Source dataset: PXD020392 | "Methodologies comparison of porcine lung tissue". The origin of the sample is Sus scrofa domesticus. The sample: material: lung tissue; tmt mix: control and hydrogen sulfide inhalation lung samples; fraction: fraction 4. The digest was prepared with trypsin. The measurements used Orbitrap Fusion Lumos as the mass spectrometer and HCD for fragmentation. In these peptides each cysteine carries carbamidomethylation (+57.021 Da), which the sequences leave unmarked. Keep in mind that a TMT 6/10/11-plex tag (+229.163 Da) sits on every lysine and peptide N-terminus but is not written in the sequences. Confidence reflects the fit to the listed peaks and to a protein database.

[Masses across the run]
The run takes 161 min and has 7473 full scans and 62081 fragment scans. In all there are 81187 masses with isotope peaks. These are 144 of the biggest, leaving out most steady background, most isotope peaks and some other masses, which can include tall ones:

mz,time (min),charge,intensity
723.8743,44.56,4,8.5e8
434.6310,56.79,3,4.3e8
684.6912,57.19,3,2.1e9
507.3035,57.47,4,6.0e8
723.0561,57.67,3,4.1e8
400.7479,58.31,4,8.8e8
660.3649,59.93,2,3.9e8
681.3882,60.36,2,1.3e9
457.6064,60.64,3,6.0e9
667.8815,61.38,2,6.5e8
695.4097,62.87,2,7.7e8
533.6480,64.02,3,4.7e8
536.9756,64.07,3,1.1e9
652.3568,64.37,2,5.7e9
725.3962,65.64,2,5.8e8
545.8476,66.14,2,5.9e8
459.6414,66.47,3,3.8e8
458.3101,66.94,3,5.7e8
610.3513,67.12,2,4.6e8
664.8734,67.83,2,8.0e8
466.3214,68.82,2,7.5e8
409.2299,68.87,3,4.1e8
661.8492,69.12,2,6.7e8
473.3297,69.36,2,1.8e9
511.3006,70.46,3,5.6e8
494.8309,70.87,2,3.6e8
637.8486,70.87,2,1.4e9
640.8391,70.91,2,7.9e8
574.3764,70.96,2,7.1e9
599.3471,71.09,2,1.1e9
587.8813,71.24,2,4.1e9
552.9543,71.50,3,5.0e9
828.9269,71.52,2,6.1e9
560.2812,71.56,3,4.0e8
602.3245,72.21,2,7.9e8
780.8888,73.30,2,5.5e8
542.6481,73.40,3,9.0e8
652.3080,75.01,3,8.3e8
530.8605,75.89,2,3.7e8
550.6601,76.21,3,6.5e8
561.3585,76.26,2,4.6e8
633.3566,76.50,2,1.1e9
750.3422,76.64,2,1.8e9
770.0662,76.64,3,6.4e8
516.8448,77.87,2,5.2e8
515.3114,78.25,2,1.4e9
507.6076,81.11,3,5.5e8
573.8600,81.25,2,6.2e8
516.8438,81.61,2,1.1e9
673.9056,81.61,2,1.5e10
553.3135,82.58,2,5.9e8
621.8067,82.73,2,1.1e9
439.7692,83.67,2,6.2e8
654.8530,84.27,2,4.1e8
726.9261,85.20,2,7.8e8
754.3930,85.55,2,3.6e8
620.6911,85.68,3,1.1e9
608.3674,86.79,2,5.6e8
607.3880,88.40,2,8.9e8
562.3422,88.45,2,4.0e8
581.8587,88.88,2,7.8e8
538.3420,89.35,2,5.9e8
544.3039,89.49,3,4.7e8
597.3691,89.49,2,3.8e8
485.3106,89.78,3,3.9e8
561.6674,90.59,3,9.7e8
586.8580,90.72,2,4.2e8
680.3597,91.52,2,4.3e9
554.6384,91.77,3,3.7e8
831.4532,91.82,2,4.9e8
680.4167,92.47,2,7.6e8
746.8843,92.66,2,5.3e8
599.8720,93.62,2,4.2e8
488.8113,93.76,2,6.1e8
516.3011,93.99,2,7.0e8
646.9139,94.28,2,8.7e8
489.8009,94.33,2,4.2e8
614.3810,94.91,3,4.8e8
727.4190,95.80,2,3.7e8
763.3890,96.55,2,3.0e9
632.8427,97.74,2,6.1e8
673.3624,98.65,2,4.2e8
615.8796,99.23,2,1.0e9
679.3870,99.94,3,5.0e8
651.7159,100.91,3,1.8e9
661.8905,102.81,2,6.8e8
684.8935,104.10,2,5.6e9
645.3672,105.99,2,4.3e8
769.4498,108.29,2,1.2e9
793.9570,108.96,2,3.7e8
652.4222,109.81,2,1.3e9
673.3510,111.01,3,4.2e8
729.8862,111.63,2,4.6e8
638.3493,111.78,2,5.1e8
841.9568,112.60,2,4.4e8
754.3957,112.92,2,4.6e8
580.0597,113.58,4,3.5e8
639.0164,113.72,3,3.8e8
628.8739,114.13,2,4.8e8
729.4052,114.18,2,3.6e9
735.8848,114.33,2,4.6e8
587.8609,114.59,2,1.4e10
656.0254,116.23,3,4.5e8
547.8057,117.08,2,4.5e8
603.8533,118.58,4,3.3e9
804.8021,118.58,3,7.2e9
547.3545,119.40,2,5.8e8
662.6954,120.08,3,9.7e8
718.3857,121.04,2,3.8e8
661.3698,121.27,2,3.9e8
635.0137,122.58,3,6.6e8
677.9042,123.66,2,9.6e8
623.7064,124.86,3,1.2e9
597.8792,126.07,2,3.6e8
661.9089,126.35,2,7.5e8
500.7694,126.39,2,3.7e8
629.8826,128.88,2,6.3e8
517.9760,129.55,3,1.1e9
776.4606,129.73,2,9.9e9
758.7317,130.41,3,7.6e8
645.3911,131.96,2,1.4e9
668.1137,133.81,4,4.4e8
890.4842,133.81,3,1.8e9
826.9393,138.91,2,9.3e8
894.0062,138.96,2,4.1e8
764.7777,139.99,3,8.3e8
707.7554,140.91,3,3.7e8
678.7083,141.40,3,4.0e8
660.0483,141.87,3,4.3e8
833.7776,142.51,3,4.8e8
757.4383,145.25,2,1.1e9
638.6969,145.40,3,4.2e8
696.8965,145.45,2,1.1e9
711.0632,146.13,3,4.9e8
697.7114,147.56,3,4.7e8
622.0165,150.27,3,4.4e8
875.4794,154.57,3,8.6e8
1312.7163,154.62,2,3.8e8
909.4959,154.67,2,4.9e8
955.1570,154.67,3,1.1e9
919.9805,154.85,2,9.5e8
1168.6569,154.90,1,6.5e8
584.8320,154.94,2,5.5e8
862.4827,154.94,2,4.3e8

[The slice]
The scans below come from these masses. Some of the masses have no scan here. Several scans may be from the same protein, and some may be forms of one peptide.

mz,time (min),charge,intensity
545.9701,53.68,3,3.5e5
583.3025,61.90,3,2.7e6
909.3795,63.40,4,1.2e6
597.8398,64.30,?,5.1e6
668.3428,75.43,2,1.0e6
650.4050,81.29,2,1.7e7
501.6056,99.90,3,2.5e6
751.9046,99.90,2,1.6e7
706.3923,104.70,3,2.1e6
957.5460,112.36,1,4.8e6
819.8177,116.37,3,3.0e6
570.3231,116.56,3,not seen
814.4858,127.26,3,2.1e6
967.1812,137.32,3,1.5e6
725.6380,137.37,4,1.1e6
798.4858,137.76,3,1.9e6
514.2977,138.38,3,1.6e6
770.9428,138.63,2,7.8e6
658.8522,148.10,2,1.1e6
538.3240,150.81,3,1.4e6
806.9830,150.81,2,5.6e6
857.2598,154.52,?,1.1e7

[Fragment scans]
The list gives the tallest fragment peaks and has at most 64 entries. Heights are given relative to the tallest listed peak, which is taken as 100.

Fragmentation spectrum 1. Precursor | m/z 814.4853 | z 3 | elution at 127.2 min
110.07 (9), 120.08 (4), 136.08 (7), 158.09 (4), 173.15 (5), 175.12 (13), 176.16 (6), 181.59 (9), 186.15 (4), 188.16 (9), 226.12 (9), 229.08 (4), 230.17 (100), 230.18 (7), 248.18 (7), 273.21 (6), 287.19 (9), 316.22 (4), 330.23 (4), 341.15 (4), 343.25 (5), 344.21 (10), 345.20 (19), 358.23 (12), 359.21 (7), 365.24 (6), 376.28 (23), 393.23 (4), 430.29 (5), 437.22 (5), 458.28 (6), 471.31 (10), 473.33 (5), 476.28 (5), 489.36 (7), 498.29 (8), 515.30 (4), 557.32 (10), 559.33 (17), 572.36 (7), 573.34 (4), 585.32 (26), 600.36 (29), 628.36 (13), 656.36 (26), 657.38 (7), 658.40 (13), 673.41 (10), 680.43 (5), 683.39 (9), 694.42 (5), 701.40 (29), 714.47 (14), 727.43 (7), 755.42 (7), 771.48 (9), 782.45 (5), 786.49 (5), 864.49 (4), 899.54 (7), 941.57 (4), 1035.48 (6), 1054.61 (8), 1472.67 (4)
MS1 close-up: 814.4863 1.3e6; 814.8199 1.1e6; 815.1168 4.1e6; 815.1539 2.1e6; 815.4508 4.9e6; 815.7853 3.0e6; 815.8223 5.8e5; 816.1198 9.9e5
Best candidate: DLTVLQMKPENPQLK
Confidence in the match: confident
Not ruled out: none
Marked peaks:
m/z 376.28: y1
m/z 489.36: y2
m/z 714.47: y4
m/z 1054.61: y7
m/z 345.20: b1
m/z 458.28: b2
m/z 559.33: b3
m/z 658.40: b4
m/z 771.48: b5
m/z 899.54: b6
m/z 694.42: b8 2+
m/z 864.49: b11 2+
m/z 430.29: a2
m/z 341.15: internal PEN
m/z 230.17: tag ion

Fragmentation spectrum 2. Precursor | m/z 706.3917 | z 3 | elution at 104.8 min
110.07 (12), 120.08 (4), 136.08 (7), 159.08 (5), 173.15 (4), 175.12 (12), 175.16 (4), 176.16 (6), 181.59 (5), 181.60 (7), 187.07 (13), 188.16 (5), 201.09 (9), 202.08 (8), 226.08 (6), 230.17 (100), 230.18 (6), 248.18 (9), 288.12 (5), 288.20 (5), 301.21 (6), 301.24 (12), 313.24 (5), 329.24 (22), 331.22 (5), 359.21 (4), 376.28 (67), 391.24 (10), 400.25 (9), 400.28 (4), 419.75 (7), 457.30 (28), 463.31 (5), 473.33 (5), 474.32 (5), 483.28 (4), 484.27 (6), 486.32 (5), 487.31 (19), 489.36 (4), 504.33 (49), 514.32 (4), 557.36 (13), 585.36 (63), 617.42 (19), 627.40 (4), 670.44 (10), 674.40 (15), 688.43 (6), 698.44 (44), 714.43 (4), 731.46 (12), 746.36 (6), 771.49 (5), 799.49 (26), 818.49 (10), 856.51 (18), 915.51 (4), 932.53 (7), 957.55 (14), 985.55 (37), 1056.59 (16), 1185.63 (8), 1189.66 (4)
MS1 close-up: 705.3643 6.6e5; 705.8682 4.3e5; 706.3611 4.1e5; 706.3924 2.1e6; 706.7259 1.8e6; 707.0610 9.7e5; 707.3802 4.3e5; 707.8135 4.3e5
Best candidate: VQQLTGEAENSNLQK
Confidence in the match: confident
Not ruled out: none
Marked peaks:
m/z 376.28: y1
m/z 504.33: y2
m/z 617.42: y3
m/z 731.46: y4
m/z 818.49: y5
m/z 932.53: y6
m/z 329.24: b1
m/z 457.30: b2
m/z 585.36: b3
m/z 698.44: b4
m/z 799.49: b5
m/z 856.51: b6
m/z 985.55: b7
m/z 1056.59: b8
m/z 1185.63: b9
m/z 486.32: y2-H2O
m/z 487.31: y2-NH3
m/z 714.43: y4-NH3
m/z 915.51: y6-NH3
m/z 301.24: a1
m/z 557.36: a3
m/z 670.44: a4
m/z 771.49: a5
m/z 957.55: a7
m/z 159.08: internal TG
m/z 187.07: internal GE
m/z 201.09: internal EA
m/z 202.08: internal NS
m/z 288.12: internal TGE
m/z 230.17: tag ion

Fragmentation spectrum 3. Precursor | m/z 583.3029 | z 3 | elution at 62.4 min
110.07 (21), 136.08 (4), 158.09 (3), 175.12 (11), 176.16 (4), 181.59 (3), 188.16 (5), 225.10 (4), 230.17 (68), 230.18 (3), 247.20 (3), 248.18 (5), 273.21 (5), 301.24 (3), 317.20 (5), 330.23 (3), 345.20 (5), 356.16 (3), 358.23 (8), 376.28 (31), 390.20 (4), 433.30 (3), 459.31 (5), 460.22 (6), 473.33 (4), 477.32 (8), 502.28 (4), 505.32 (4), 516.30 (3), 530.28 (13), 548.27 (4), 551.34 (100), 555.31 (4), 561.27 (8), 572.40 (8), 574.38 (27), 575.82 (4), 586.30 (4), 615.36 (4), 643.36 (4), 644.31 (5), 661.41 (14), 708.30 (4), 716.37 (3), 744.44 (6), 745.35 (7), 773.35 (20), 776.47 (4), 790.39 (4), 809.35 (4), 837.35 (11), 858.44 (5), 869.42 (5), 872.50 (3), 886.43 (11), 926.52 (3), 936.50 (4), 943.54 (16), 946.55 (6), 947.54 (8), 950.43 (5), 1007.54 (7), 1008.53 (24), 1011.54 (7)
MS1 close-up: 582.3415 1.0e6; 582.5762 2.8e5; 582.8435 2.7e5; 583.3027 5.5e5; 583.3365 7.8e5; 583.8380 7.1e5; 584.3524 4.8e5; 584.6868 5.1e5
Best candidate: DDTM(ox)ELHSPTK
Confidence in the match: confident
Not ruled out: none
Marked peaks:
m/z 376.28: y1
m/z 477.32: y2
m/z 574.38: y3
m/z 661.41: y4
m/z 345.20: b1
m/z 460.22: b2
m/z 561.27: b3
m/z 708.30: b4
m/z 837.35: b5
m/z 950.43: b6
m/z 459.31: y2-H2O
m/z 644.31: b4-CH4SO
m/z 773.35: b5-CH4SO
m/z 886.43: b6-CH4SO
m/z 317.20: a1
m/z 809.35: a5
m/z 110.07: imm. H
m/z 230.17: tag ion

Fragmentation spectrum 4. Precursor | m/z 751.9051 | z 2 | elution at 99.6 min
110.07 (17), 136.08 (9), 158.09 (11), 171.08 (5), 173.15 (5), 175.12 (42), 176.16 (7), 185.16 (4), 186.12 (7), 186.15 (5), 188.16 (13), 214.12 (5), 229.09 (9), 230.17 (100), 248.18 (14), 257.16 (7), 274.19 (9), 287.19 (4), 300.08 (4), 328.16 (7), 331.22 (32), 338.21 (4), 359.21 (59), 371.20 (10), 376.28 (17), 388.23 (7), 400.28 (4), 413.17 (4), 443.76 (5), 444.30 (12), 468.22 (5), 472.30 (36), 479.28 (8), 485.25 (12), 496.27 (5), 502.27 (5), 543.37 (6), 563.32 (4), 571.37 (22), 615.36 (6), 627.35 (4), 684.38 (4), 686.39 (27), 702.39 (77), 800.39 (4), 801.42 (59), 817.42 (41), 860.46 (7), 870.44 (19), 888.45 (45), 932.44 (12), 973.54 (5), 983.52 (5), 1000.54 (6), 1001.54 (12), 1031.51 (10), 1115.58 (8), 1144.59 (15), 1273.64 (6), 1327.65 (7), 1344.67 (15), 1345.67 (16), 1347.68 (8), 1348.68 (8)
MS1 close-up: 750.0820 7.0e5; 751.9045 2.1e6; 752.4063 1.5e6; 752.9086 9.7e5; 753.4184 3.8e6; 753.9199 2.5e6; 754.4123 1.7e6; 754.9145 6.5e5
Best candidate: ELVDDSINNVR
Confidence in the match: confident
Not ruled out: none
Marked peaks:
m/z 175.12: y1
m/z 274.19: y2
m/z 388.23: y3
m/z 502.27: y4
m/z 615.36: y5
m/z 702.39: y6
m/z 817.42: y7
m/z 932.44: y8
m/z 1031.51: y9
m/z 1144.59: y10
m/z 359.21: b1
m/z 472.30: b2
m/z 571.37: b3
m/z 686.39: b4
m/z 801.42: b5
m/z 888.45: b6
m/z 1001.54: b7
m/z 1115.58: b8
m/z 158.09: y1-NH3
m/z 257.16: y2-NH3
m/z 371.20: y3-NH3
m/z 485.25: y4-NH3
m/z 684.38: y6-H2O
m/z 800.39: y7-NH3
m/z 870.44: b6-H2O
m/z 983.52: b7-H2O
m/z 331.22: a1
m/z 444.30: a2
m/z 543.37: a3
m/z 860.46: a6
m/z 973.54: a7
m/z 186.12: internal NV-CO
m/z 214.12: internal NV
m/z 229.09: internal NN
m/z 328.16: internal NNV
m/z 230.17: tag ion

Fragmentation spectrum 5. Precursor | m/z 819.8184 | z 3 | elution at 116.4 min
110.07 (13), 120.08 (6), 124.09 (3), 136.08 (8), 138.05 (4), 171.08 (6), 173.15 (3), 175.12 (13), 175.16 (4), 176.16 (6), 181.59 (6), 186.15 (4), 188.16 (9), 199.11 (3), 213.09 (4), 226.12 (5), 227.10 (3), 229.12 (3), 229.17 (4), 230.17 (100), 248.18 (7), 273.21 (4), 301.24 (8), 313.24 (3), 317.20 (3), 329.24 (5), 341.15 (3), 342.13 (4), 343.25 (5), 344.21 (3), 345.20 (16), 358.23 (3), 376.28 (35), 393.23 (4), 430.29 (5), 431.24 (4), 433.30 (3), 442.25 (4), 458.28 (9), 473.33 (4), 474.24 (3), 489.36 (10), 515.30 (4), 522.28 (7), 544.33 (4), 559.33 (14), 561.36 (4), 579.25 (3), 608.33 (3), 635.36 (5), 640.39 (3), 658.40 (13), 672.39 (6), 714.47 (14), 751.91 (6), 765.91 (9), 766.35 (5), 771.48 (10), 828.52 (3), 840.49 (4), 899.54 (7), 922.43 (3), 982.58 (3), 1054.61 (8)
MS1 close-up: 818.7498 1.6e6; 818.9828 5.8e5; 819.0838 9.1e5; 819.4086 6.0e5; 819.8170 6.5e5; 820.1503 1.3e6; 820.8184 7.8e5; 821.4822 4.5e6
Relative to scan 1, the neutral mass is about 16.00 Da heavier. The peaks in common include that scan's b3, b4, b5, b6, y1, y2, y4 and y7.
Best candidate: DLTVLQM(ox)KPENPQLK
Confidence in the match: confident
Not ruled out: none
Marked peaks:
m/z 376.28: y1
m/z 489.36: y2
m/z 714.47: y4
m/z 828.52: y5
m/z 1054.61: y7
m/z 345.20: b1
m/z 458.28: b2
m/z 559.33: b3
m/z 658.40: b4
m/z 771.48: b5
m/z 899.54: b6
m/z 640.39: b4-H2O
m/z 982.58: b7-CH4SO
m/z 317.20: a1
m/z 430.29: a2
m/z 341.15: internal PEN
m/z 230.17: tag ion

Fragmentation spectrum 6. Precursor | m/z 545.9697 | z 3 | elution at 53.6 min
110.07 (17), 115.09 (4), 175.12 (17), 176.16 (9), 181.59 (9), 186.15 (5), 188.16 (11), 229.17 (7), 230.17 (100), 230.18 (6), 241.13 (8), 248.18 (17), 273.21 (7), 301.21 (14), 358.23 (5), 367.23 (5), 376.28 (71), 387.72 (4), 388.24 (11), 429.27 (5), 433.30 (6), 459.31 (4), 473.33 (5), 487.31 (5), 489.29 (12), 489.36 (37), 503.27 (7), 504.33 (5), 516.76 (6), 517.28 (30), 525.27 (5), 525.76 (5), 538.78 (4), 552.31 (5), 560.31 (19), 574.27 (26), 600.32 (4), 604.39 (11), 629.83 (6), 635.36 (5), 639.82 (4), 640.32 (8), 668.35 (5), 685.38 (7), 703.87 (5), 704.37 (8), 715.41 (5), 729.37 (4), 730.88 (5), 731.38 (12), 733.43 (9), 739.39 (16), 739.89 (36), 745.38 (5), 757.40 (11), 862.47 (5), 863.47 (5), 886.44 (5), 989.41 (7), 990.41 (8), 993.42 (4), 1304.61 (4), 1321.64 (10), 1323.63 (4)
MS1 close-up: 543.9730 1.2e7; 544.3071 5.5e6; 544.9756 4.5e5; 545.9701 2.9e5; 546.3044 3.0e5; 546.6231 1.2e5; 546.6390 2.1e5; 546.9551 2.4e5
Best candidate: ASETREEDLK
Confidence in the match: confident
Not ruled out: none
Marked peaks:
m/z 376.28: y1
m/z 489.36: y2
m/z 604.39: y3
m/z 733.43: y4
m/z 862.47: y5
m/z 560.31: y7 2+
m/z 668.35: y9 2+
m/z 301.21: b1
m/z 388.24: b2
m/z 517.28: b3
m/z 387.72: b5 2+
m/z 516.76: b7 2+
m/z 574.27: b8 2+
m/z 715.41: y4-H2O
m/z 600.32: b4-H2O
m/z 757.40: b5-NH3
m/z 886.44: b6-NH3
m/z 273.21: a1
m/z 489.29: a3
m/z 230.17: tag ion

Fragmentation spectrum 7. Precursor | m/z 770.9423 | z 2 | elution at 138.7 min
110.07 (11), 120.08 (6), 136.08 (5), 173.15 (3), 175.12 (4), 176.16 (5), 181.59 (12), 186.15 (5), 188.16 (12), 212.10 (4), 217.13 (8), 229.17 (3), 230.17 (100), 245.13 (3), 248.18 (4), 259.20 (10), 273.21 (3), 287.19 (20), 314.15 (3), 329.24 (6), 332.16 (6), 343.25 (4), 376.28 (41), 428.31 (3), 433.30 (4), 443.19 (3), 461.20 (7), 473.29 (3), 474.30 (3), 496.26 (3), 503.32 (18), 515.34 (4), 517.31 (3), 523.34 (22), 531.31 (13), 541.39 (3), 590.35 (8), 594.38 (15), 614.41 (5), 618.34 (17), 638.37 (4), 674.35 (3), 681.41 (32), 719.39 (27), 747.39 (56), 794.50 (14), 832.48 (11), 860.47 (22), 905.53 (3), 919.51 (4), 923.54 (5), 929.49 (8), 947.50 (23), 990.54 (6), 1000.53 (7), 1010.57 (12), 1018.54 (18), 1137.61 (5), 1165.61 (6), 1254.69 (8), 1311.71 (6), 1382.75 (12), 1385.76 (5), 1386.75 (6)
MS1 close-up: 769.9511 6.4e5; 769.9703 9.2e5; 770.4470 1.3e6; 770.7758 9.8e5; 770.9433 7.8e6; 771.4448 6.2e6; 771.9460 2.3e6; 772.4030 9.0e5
Best candidate: GPFSEISAFK
Confidence in the match: confident
Not ruled out: none
Marked peaks:
m/z 376.28: y1
m/z 523.34: y2
m/z 594.38: y3
m/z 681.41: y4
m/z 794.50: y5
m/z 923.54: y6
m/z 1010.57: y7
m/z 1254.69: y9
m/z 287.19: b1
m/z 531.31: b3
m/z 618.34: b4
m/z 747.39: b5
m/z 860.47: b6
m/z 947.50: b7
m/z 1018.54: b8
m/z 1165.61: b9
m/z 905.53: y6-H2O
m/z 929.49: b7-H2O
m/z 1000.53: b8-H2O
m/z 259.20: a1
m/z 503.32: a3
m/z 590.35: a4
m/z 719.39: a5
m/z 832.48: a6
m/z 919.51: a7
m/z 990.54: a8
m/z 1137.61: a9
m/z 217.13: internal PF-CO
m/z 245.13: internal PF
m/z 314.15: internal PFS-H2O
m/z 332.16: internal PFS
m/z 461.20: internal PFSE
m/z 120.08: imm. F
m/z 230.17: tag ion

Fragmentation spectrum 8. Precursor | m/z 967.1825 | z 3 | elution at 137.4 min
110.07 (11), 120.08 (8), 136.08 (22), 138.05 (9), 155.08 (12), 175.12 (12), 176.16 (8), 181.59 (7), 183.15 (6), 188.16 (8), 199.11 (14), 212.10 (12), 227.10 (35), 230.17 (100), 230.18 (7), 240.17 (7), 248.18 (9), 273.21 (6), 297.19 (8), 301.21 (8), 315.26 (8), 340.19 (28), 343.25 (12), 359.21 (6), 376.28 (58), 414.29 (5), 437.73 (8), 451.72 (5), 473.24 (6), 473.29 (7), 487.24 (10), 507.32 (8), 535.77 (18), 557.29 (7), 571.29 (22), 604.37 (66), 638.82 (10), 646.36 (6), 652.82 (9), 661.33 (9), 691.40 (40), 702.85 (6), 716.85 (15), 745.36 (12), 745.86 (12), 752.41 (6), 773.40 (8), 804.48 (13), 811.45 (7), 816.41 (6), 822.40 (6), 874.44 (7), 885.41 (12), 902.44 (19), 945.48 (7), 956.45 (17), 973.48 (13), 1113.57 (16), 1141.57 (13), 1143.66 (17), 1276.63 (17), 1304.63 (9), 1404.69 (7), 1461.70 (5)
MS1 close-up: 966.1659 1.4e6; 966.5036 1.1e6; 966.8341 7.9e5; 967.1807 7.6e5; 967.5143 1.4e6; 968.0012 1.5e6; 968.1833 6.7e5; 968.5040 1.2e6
Best candidate: EREEEAPAYQGPGIPELLSPMK
Confidence in the match: confident
Not ruled out: none
Marked peaks:
m/z 376.28: y1
m/z 507.32: y2
m/z 604.37: y3
m/z 691.40: y4
m/z 804.48: y5
m/z 1143.66: y8
m/z 359.21: b1
m/z 773.40: b4
m/z 902.44: b5
m/z 451.72: b5 2+
m/z 973.48: b6
m/z 487.24: b6 2+
m/z 535.77: b7 2+
m/z 1141.57: b8
m/z 571.29: b8 2+
m/z 1304.63: b9
m/z 652.82: b9 2+
m/z 716.85: b10 2+
m/z 745.36: b11 2+
m/z 822.40: b13 2+
m/z 885.41: b5-NH3
m/z 956.45: b6-NH3
m/z 874.44: a5
m/z 945.48: a6
m/z 1113.57: a8
m/z 1276.63: a9
m/z 155.08: internal GP
m/z 199.11: internal PE-CO
m/z 212.10: internal GPG
m/z 227.10: internal PE
m/z 340.19: internal IPE
m/z 136.08: imm. Y
m/z 230.17: tag ion
m/z 745.86: b11 2+ iso1

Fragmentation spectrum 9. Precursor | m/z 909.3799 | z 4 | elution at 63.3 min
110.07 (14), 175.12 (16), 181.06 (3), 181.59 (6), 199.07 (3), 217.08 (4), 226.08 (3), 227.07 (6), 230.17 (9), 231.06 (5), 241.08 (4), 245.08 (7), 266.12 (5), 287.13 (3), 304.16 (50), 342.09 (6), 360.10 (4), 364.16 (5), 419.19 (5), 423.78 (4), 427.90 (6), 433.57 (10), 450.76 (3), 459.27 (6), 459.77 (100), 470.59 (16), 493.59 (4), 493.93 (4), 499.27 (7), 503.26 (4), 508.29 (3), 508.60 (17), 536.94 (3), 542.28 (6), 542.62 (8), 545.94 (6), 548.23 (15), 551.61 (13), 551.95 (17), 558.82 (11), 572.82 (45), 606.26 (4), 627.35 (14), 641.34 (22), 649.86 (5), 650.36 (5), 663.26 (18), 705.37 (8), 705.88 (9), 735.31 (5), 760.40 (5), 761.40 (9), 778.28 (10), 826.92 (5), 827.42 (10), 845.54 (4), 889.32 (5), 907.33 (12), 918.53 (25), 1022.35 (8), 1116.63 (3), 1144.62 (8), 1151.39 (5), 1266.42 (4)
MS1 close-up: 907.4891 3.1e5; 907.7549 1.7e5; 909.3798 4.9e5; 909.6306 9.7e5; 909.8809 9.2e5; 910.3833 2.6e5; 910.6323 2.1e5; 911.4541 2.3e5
Best candidate: EKSDPEHQNEVEEEDDDEDEDDEDER
Confidence in the match: confident
Not ruled out: none
Marked peaks:
m/z 175.12: y1
m/z 304.16: y2
m/z 419.19: y3
m/z 548.23: y4
m/z 663.26: y5
m/z 778.28: y6
m/z 907.33: y7
m/z 1022.35: y8
m/z 1151.39: y9
m/z 1266.42: y10
m/z 918.53: b4
m/z 459.77: b4 2+
m/z 508.29: b5 2+
m/z 1144.62: b6
m/z 572.82: b6 2+
m/z 641.34: b7 2+
m/z 427.90: b7 3+
m/z 705.37: b8 2+
m/z 470.59: b8 3+
m/z 508.60: b9 3+
m/z 826.92: b10 2+
m/z 551.61: b10 3+
m/z 287.13: y2-NH3
m/z 889.32: y7-H2O
m/z 450.76: b4-H2O 2+
m/z 1116.63: a6
m/z 217.08: internal ED-CO
m/z 227.07: internal ED-H2O
m/z 231.06: internal DD
m/z 245.08: internal ED
m/z 266.12: internal HQ
m/z 342.09: internal EDD-H2O
m/z 360.10: internal EDD
m/z 364.16: internal PEH
m/z 606.26: internal PEHQN
m/z 735.31: internal PEHQNE
m/z 110.07: imm. H
m/z 230.17: tag ion
m/z 551.95: b10 3+ iso1
m/z 705.88: b8 2+ iso1
m/z 827.42: b10 2+ iso1

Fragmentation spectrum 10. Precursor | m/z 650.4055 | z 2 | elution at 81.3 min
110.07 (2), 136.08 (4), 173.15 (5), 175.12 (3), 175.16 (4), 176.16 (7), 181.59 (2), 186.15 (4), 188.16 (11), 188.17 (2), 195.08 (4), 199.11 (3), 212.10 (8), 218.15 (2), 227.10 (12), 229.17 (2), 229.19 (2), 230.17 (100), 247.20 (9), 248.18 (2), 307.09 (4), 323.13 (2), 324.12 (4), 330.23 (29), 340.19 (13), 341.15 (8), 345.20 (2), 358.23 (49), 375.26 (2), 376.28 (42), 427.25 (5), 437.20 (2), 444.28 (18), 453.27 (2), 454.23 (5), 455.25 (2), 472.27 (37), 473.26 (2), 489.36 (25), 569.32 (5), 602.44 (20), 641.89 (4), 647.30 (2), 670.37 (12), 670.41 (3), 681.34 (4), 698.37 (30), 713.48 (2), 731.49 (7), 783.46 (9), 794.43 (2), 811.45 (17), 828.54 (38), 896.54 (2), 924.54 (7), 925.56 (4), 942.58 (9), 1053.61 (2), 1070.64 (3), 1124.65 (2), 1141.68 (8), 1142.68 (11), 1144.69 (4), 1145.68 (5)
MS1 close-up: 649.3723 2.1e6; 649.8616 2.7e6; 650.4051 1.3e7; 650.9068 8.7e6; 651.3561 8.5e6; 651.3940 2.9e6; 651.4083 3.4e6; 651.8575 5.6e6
Best candidate: QNPELLK
Confidence in the match: confident
Not ruled out: none
Marked peaks:
m/z 376.28: y1
m/z 489.36: y2
m/z 602.44: y3
m/z 731.49: y4
m/z 828.54: y5
m/z 942.58: y6
m/z 358.23: b1
m/z 472.27: b2
m/z 569.32: b3
m/z 698.37: b4
m/z 811.45: b5
m/z 924.54: b6
m/z 713.48: y4-H2O
m/z 925.56: y6-NH3
m/z 455.25: b2-NH3
m/z 681.34: b4-NH3
m/z 794.43: b5-NH3
m/z 330.23: a1
m/z 444.28: a2
m/z 670.37: a4
m/z 783.46: a5
m/z 896.54: a6
m/z 641.89: prec-NH3 2+
m/z 199.11: internal PE-CO
m/z 212.10: internal NP
m/z 227.10: internal PE
m/z 323.13: internal NPE-H2O
m/z 340.19: internal PEL
m/z 341.15: internal NPE
m/z 453.27: internal PELL
m/z 454.23: internal NPEL
m/z 230.17: tag ion

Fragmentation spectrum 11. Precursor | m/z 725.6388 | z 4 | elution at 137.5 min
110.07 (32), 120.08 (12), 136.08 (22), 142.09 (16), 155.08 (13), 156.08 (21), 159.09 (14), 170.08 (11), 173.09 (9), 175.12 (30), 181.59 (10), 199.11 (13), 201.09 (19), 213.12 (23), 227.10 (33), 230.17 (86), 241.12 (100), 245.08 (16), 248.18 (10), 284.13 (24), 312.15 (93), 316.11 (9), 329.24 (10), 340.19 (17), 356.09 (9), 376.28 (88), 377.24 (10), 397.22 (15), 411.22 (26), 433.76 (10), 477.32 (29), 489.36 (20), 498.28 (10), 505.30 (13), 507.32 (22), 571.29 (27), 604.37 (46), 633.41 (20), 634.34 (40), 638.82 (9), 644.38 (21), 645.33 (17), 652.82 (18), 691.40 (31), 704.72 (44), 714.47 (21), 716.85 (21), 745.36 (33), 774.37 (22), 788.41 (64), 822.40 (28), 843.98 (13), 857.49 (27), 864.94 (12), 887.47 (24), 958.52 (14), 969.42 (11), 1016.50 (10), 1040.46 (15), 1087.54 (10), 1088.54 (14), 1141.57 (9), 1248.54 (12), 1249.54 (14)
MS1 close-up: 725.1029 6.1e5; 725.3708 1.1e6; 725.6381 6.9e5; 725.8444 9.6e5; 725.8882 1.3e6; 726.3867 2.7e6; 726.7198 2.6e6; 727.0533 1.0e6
The same neutral mass as scan 8, in a different charge state and at about the same time. The peaks in common include that scan's b9 2+, b10 2+, b11 2+, b13 2+, y1, y2, y3 and y4.
Best candidate: EREEEAPAYQGPGIPELLSPMK
Confidence in the match: probable
Not ruled out: none
Marked peaks:
m/z 376.28: y1
m/z 507.32: y2
m/z 604.37: y3
m/z 691.40: y4
m/z 1141.57: b8
m/z 571.29: b8 2+
m/z 652.82: b9 2+
m/z 716.85: b10 2+
m/z 745.36: b11 2+
m/z 822.40: b13 2+
m/z 340.19: internal IPE
m/z 136.08: imm. Y
m/z 230.17: tag ion

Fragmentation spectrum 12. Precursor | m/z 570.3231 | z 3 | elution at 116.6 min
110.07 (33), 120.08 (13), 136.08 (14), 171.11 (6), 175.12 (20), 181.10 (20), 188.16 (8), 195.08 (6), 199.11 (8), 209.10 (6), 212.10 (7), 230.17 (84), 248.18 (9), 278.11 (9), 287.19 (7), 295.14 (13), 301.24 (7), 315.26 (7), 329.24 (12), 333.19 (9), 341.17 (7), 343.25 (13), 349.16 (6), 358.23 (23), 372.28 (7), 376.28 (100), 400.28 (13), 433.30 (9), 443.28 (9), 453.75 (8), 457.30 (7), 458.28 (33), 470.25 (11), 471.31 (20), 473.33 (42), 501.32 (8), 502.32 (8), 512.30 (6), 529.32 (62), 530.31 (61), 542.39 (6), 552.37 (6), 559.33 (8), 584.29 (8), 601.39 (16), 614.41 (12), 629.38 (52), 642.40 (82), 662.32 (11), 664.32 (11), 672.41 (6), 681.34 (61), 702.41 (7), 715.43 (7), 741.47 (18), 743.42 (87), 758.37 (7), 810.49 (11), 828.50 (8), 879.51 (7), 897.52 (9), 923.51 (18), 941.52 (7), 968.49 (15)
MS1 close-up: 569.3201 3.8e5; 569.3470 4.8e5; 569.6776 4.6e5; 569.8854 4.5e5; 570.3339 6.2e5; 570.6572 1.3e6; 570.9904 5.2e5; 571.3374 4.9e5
Best candidate: IDALVSSLPNHASR
Confidence in the match: confident
Not ruled out: none
Marked peaks:
m/z 175.12: y1
m/z 333.19: y3
m/z 470.25: y4
m/z 584.29: y5
m/z 681.34: y6
m/z 341.17: y6 2+
m/z 968.49: y9
m/z 343.25: b1
m/z 458.28: b2
m/z 529.32: b3
m/z 642.40: b4
m/z 741.47: b5
m/z 828.50: b6
m/z 664.32: y6-NH3
m/z 810.49: b6-H2O
m/z 897.52: b7-H2O
m/z 315.26: a1
m/z 501.32: a3
m/z 614.41: a4
m/z 349.16: internal PNH
m/z 110.07: imm. H
m/z 230.17: tag ion

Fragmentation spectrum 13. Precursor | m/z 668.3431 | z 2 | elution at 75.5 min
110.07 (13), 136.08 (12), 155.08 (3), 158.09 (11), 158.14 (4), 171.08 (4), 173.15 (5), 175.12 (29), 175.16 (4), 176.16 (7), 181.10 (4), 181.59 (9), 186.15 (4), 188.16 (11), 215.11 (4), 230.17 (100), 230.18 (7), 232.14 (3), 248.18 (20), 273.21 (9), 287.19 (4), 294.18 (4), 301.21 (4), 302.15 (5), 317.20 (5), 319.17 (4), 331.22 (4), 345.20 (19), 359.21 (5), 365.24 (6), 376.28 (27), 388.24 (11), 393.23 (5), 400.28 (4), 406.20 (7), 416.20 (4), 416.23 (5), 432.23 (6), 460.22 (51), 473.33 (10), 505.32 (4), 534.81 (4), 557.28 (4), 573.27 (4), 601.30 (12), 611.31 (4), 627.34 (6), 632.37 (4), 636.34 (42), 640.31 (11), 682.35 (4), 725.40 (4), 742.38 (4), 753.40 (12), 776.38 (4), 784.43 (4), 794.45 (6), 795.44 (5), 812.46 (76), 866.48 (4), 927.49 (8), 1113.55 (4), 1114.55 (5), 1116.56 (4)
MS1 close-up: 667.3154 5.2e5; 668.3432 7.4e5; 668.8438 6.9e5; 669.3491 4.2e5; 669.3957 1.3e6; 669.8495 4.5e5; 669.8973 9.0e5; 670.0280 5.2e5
Best candidate: DDPM(ox)LLSSGR
Confidence in the match: confident
Not ruled out: none
Marked peaks:
m/z 175.12: y1
m/z 232.14: y2
m/z 319.17: y3
m/z 406.20: y4
m/z 632.37: y6
m/z 345.20: b1
m/z 460.22: b2
m/z 557.28: b3
m/z 158.09: y1-NH3
m/z 215.11: y2-NH3
m/z 302.15: y3-NH3
m/z 812.46: y8-CH4SO
m/z 927.49: y9-CH4SO
m/z 640.31: b4-CH4SO
m/z 753.40: b5-CH4SO
m/z 866.48: b6-CH4SO
m/z 317.20: a1
m/z 432.23: a2
m/z 636.34: prec-CH4SO 2+
m/z 230.17: tag ion

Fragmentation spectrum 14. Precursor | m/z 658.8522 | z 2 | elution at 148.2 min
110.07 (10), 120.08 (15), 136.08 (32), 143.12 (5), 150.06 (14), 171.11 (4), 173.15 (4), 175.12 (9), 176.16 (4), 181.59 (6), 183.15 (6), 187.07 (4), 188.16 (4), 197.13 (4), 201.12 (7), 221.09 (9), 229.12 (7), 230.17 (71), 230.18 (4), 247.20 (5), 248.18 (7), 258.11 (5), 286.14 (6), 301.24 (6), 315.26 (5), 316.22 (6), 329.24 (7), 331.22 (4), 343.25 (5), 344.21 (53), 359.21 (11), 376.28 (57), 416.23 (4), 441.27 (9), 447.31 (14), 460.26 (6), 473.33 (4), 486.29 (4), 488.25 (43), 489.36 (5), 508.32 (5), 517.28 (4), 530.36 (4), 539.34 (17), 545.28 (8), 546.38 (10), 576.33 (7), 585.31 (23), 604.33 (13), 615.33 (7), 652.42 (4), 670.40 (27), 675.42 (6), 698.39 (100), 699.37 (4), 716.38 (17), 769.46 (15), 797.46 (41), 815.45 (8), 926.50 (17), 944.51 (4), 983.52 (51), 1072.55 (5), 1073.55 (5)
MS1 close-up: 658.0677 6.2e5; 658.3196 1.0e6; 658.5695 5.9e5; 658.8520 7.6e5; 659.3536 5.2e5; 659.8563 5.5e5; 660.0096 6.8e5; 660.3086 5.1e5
Best candidate: EEPLVEGLAM
Confidence in the match: confident
Not ruled out: none
Marked peaks:
m/z 150.06: y1
m/z 221.09: y2
m/z 359.21: b1
m/z 488.25: b2
m/z 585.31: b3
m/z 698.39: b4
m/z 797.46: b5
m/z 926.50: b6
m/z 983.52: b7
m/z 331.22: a1
m/z 460.26: a2
m/z 670.40: a4
m/z 769.46: a5
m/z 286.14: internal VEG
m/z 230.17: tag ion

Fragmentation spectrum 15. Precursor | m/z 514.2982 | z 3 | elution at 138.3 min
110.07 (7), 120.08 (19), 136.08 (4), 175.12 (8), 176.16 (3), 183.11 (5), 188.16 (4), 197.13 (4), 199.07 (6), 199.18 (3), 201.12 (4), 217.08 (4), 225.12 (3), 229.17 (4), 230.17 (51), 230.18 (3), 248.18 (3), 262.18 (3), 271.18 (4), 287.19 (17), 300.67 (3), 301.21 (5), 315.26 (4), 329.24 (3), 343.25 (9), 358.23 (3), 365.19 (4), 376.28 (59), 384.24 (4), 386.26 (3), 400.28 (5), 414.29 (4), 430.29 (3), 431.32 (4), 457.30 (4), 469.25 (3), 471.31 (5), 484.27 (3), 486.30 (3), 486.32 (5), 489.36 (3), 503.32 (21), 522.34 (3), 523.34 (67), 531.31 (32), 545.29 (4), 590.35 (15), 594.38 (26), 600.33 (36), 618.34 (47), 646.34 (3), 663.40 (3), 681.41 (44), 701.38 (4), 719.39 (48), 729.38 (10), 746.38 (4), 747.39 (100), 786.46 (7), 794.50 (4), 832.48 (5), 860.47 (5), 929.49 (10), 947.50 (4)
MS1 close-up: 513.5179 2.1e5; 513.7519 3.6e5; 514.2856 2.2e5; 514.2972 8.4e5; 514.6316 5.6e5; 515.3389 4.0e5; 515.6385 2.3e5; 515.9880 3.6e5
Same neutral mass as scan 7, at another charge and at about the same time. Recurring here: that scan's b5, b6, b7, y1, y2, y3, y4 and y5.
Best candidate: GPFSEISAFK
Confidence in the match: confident
Not ruled out: none
Marked peaks:
m/z 376.28: y1
m/z 523.34: y2
m/z 262.18: y2 2+
m/z 594.38: y3
m/z 681.41: y4
m/z 794.50: y5
m/z 287.19: b1
m/z 384.24: b2
m/z 531.31: b3
m/z 618.34: b4
m/z 747.39: b5
m/z 860.47: b6
m/z 947.50: b7
m/z 663.40: y4-H2O
m/z 600.33: b4-H2O
m/z 729.38: b5-H2O
m/z 929.49: b7-H2O
m/z 503.32: a3
m/z 590.35: a4
m/z 719.39: a5
m/z 832.48: a6
m/z 183.11: internal IS-H2O
m/z 199.07: internal SE-H2O
m/z 201.12: internal IS
m/z 217.08: internal SE
m/z 120.08: imm. F
m/z 230.17: tag ion

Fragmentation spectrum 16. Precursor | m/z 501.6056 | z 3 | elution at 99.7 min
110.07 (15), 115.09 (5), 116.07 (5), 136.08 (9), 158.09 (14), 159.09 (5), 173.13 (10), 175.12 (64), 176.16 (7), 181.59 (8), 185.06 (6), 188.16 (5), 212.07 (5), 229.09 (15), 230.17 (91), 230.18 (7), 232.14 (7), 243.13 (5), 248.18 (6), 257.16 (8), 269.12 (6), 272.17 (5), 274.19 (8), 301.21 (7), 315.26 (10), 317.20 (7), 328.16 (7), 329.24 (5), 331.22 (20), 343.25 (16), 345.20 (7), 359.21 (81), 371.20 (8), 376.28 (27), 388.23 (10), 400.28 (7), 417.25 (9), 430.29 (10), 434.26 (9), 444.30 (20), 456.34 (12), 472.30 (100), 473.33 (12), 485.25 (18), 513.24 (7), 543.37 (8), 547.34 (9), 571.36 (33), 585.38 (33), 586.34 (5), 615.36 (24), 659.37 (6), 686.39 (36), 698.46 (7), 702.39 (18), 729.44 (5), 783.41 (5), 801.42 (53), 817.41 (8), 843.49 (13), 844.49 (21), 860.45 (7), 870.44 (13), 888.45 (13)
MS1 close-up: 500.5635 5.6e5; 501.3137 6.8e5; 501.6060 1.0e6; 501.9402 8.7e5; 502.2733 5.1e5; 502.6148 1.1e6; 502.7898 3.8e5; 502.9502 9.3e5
The same neutral mass as scan 4, at another charge and at about the same time. Recurring here: scan 4's b5, b6, y1, y2, y3, y5, y6 and y7.
Best candidate: ELVDDSINNVR
Confidence in the match: confident
Not ruled out: none
Marked peaks:
m/z 175.12: y1
m/z 274.19: y2
m/z 388.23: y3
m/z 615.36: y5
m/z 702.39: y6
m/z 817.41: y7
m/z 359.21: b1
m/z 472.30: b2
m/z 571.36: b3
m/z 686.39: b4
m/z 801.42: b5
m/z 888.45: b6
m/z 158.09: y1-NH3
m/z 257.16: y2-NH3
m/z 371.20: y3-NH3
m/z 485.25: y4-NH3
m/z 783.41: b5-H2O
m/z 870.44: b6-H2O
m/z 331.22: a1
m/z 444.30: a2
m/z 543.37: a3
m/z 860.45: a6
m/z 229.09: internal NN
m/z 328.16: internal NNV
m/z 230.17: tag ion

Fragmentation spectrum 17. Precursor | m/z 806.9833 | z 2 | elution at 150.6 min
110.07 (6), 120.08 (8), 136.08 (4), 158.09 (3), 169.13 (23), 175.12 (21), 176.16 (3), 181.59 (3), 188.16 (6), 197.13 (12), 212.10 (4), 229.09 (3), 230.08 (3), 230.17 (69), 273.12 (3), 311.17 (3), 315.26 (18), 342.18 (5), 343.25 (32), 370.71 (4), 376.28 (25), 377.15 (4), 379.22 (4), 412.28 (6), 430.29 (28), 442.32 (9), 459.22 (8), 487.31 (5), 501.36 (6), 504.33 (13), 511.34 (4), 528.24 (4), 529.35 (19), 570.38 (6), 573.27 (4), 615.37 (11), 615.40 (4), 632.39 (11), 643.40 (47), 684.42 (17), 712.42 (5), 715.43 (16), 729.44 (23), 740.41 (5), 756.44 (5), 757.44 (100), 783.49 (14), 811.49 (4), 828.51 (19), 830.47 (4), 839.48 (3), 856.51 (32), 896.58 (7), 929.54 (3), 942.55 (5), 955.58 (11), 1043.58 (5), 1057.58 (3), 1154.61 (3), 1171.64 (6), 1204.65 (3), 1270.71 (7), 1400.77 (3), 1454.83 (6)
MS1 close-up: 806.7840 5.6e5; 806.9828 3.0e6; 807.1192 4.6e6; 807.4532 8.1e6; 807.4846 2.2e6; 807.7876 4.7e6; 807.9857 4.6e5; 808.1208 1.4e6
Best candidate: LVQNVIQTVVDR
Confidence in the match: confident
Not ruled out: none
Marked peaks:
m/z 175.12: y1
m/z 830.47: y7
m/z 929.54: y8
m/z 1043.58: y9
m/z 1171.64: y10
m/z 1270.71: y11
m/z 343.25: b1
m/z 442.32: b2
m/z 570.38: b3
m/z 684.42: b4
m/z 783.49: b5
m/z 896.58: b6
m/z 158.09: y1-NH3
m/z 273.12: y2-NH3
m/z 1154.61: y10-NH3
m/z 315.26: a1
m/z 342.18: internal VQN
m/z 230.17: tag ion
Likely interfering peptide: ISVNNVVPVFDNLM(ox)QQK/3 at m/z 807.12, with y1 376.28, b2 430.29, y2 504.33, b3 529.35, y3 632.39, b4 643.40, b5 757.44, b6 856.51, b7 955.58

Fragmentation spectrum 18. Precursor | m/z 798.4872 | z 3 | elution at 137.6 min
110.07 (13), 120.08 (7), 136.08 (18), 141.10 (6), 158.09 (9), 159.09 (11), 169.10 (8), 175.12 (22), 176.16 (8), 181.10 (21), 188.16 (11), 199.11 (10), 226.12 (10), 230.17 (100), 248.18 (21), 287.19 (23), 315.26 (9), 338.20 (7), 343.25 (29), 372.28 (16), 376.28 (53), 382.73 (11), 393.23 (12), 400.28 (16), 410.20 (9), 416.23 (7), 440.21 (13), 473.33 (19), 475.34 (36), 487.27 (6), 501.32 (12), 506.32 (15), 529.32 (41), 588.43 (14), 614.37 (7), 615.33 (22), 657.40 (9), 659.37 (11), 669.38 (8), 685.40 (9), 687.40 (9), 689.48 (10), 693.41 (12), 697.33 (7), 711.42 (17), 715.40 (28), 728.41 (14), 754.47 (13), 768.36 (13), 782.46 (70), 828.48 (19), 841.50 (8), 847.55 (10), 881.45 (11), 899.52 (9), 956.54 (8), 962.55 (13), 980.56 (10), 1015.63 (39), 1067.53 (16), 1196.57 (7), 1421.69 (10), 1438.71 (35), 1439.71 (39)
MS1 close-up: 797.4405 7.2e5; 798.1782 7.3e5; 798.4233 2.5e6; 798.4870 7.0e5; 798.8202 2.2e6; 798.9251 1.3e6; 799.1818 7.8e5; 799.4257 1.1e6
Best candidate: IPPSSAPTVLSVPAGTTIVK
Confidence in the match: confident
Not ruled out: none
Marked peaks:
m/z 376.28: y1
m/z 475.34: y2
m/z 588.43: y3
m/z 689.48: y4
m/z 847.55: y6
m/z 1015.63: y8
m/z 343.25: b1
m/z 711.42: b5
m/z 782.46: b6
m/z 980.56: b8
m/z 693.41: b5-H2O
m/z 962.55: b8-H2O
m/z 315.26: a1
m/z 754.47: a6
m/z 226.12: internal PAG
m/z 440.21: internal PPSSA
m/z 230.17: tag ion

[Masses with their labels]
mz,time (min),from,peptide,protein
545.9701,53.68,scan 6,ASETREEDLK,AKAP12
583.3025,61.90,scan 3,DDTM(ox)ELHSPTK,AKAP12
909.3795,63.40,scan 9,EKSDPEHQNEVEEEDDDEDEDDEDER,Endoplasmic reticulum lectin (A0A480XYA7)
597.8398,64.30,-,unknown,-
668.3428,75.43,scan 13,DDPM(ox)LLSSGR,PCMT1
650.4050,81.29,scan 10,QNPELLK,Endoplasmic reticulum lectin (A0A480XYA7)
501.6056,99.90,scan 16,ELVDDSINNVR,PCMT1
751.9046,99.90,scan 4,ELVDDSINNVR,PCMT1
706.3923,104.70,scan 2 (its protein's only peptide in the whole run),VQQLTGEAENSNLQK,Centrosomal protein of 112 kDa isoform a (A0A480V3J0) (rests on one peptide)
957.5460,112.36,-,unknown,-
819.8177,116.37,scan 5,DLTVLQM(ox)KPENPQLK,Endoplasmic reticulum lectin (A0A480XYA7)
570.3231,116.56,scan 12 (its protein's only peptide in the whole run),IDALVSSLPNHASR,UGGT2 (rests on one peptide)
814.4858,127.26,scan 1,DLTVLQMKPENPQLK,Endoplasmic reticulum lectin (A0A480XYA7)
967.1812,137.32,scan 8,EREEEAPAYQGPGIPELLSPMK,Endoplasmic reticulum lectin (A0A480XYA7)
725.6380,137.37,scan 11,EREEEAPAYQGPGIPELLSPMK,Endoplasmic reticulum lectin (A0A480XYA7)
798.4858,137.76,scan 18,IPPSSAPTVLSVPAGTTIVK,Fibronectin type-III domain-containing protein (A0A8D1UU22)
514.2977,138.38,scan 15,GPFSEISAFK,Fibronectin type-III domain-containing protein (A0A8D1UU22)
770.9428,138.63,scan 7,GPFSEISAFK,Fibronectin type-III domain-containing protein (A0A8D1UU22)
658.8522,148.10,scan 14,EEPLVEGLAM,AKAP12
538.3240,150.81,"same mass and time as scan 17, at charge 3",LVQNVIQTVVDR,AKAP12
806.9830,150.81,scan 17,LVQNVIQTVVDR,AKAP12
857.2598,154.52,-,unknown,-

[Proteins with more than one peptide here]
- Scans 1, 5, 8, 9, 10 and 11: 4 peptides of Endoplasmic reticulum lectin (A0A480XYA7). These scans cover residues 98-119, 418-443, 521-527 and 569-583 of its 680 residues.
- Scans 3, 6, 14 and 17: 4 peptides of A kinase-anchoring proteins AKAP-5 and AKAP-12 calmodulin (CaM)-binding domain-containing protein (AKAP12, A0A8D0S795). These scans cover residues 1242-1251, 1282-1292, 1489-1498 and 1513-1524 of its 1736 residues.
- Scans 4, 13 and 16: 2 peptides of Protein-L-isoaspartate(D-aspartate) O-methyltransferase (PCMT1, P80895). These scans cover residues 114-124 and 126-135 of its 227 residues.
- Scans 7, 15 and 18: 2 peptides of Fibronectin type-III domain-containing protein (A0A8D1UU22). These scans cover residues 585-604 and 1939-1948 of its 2099 residues.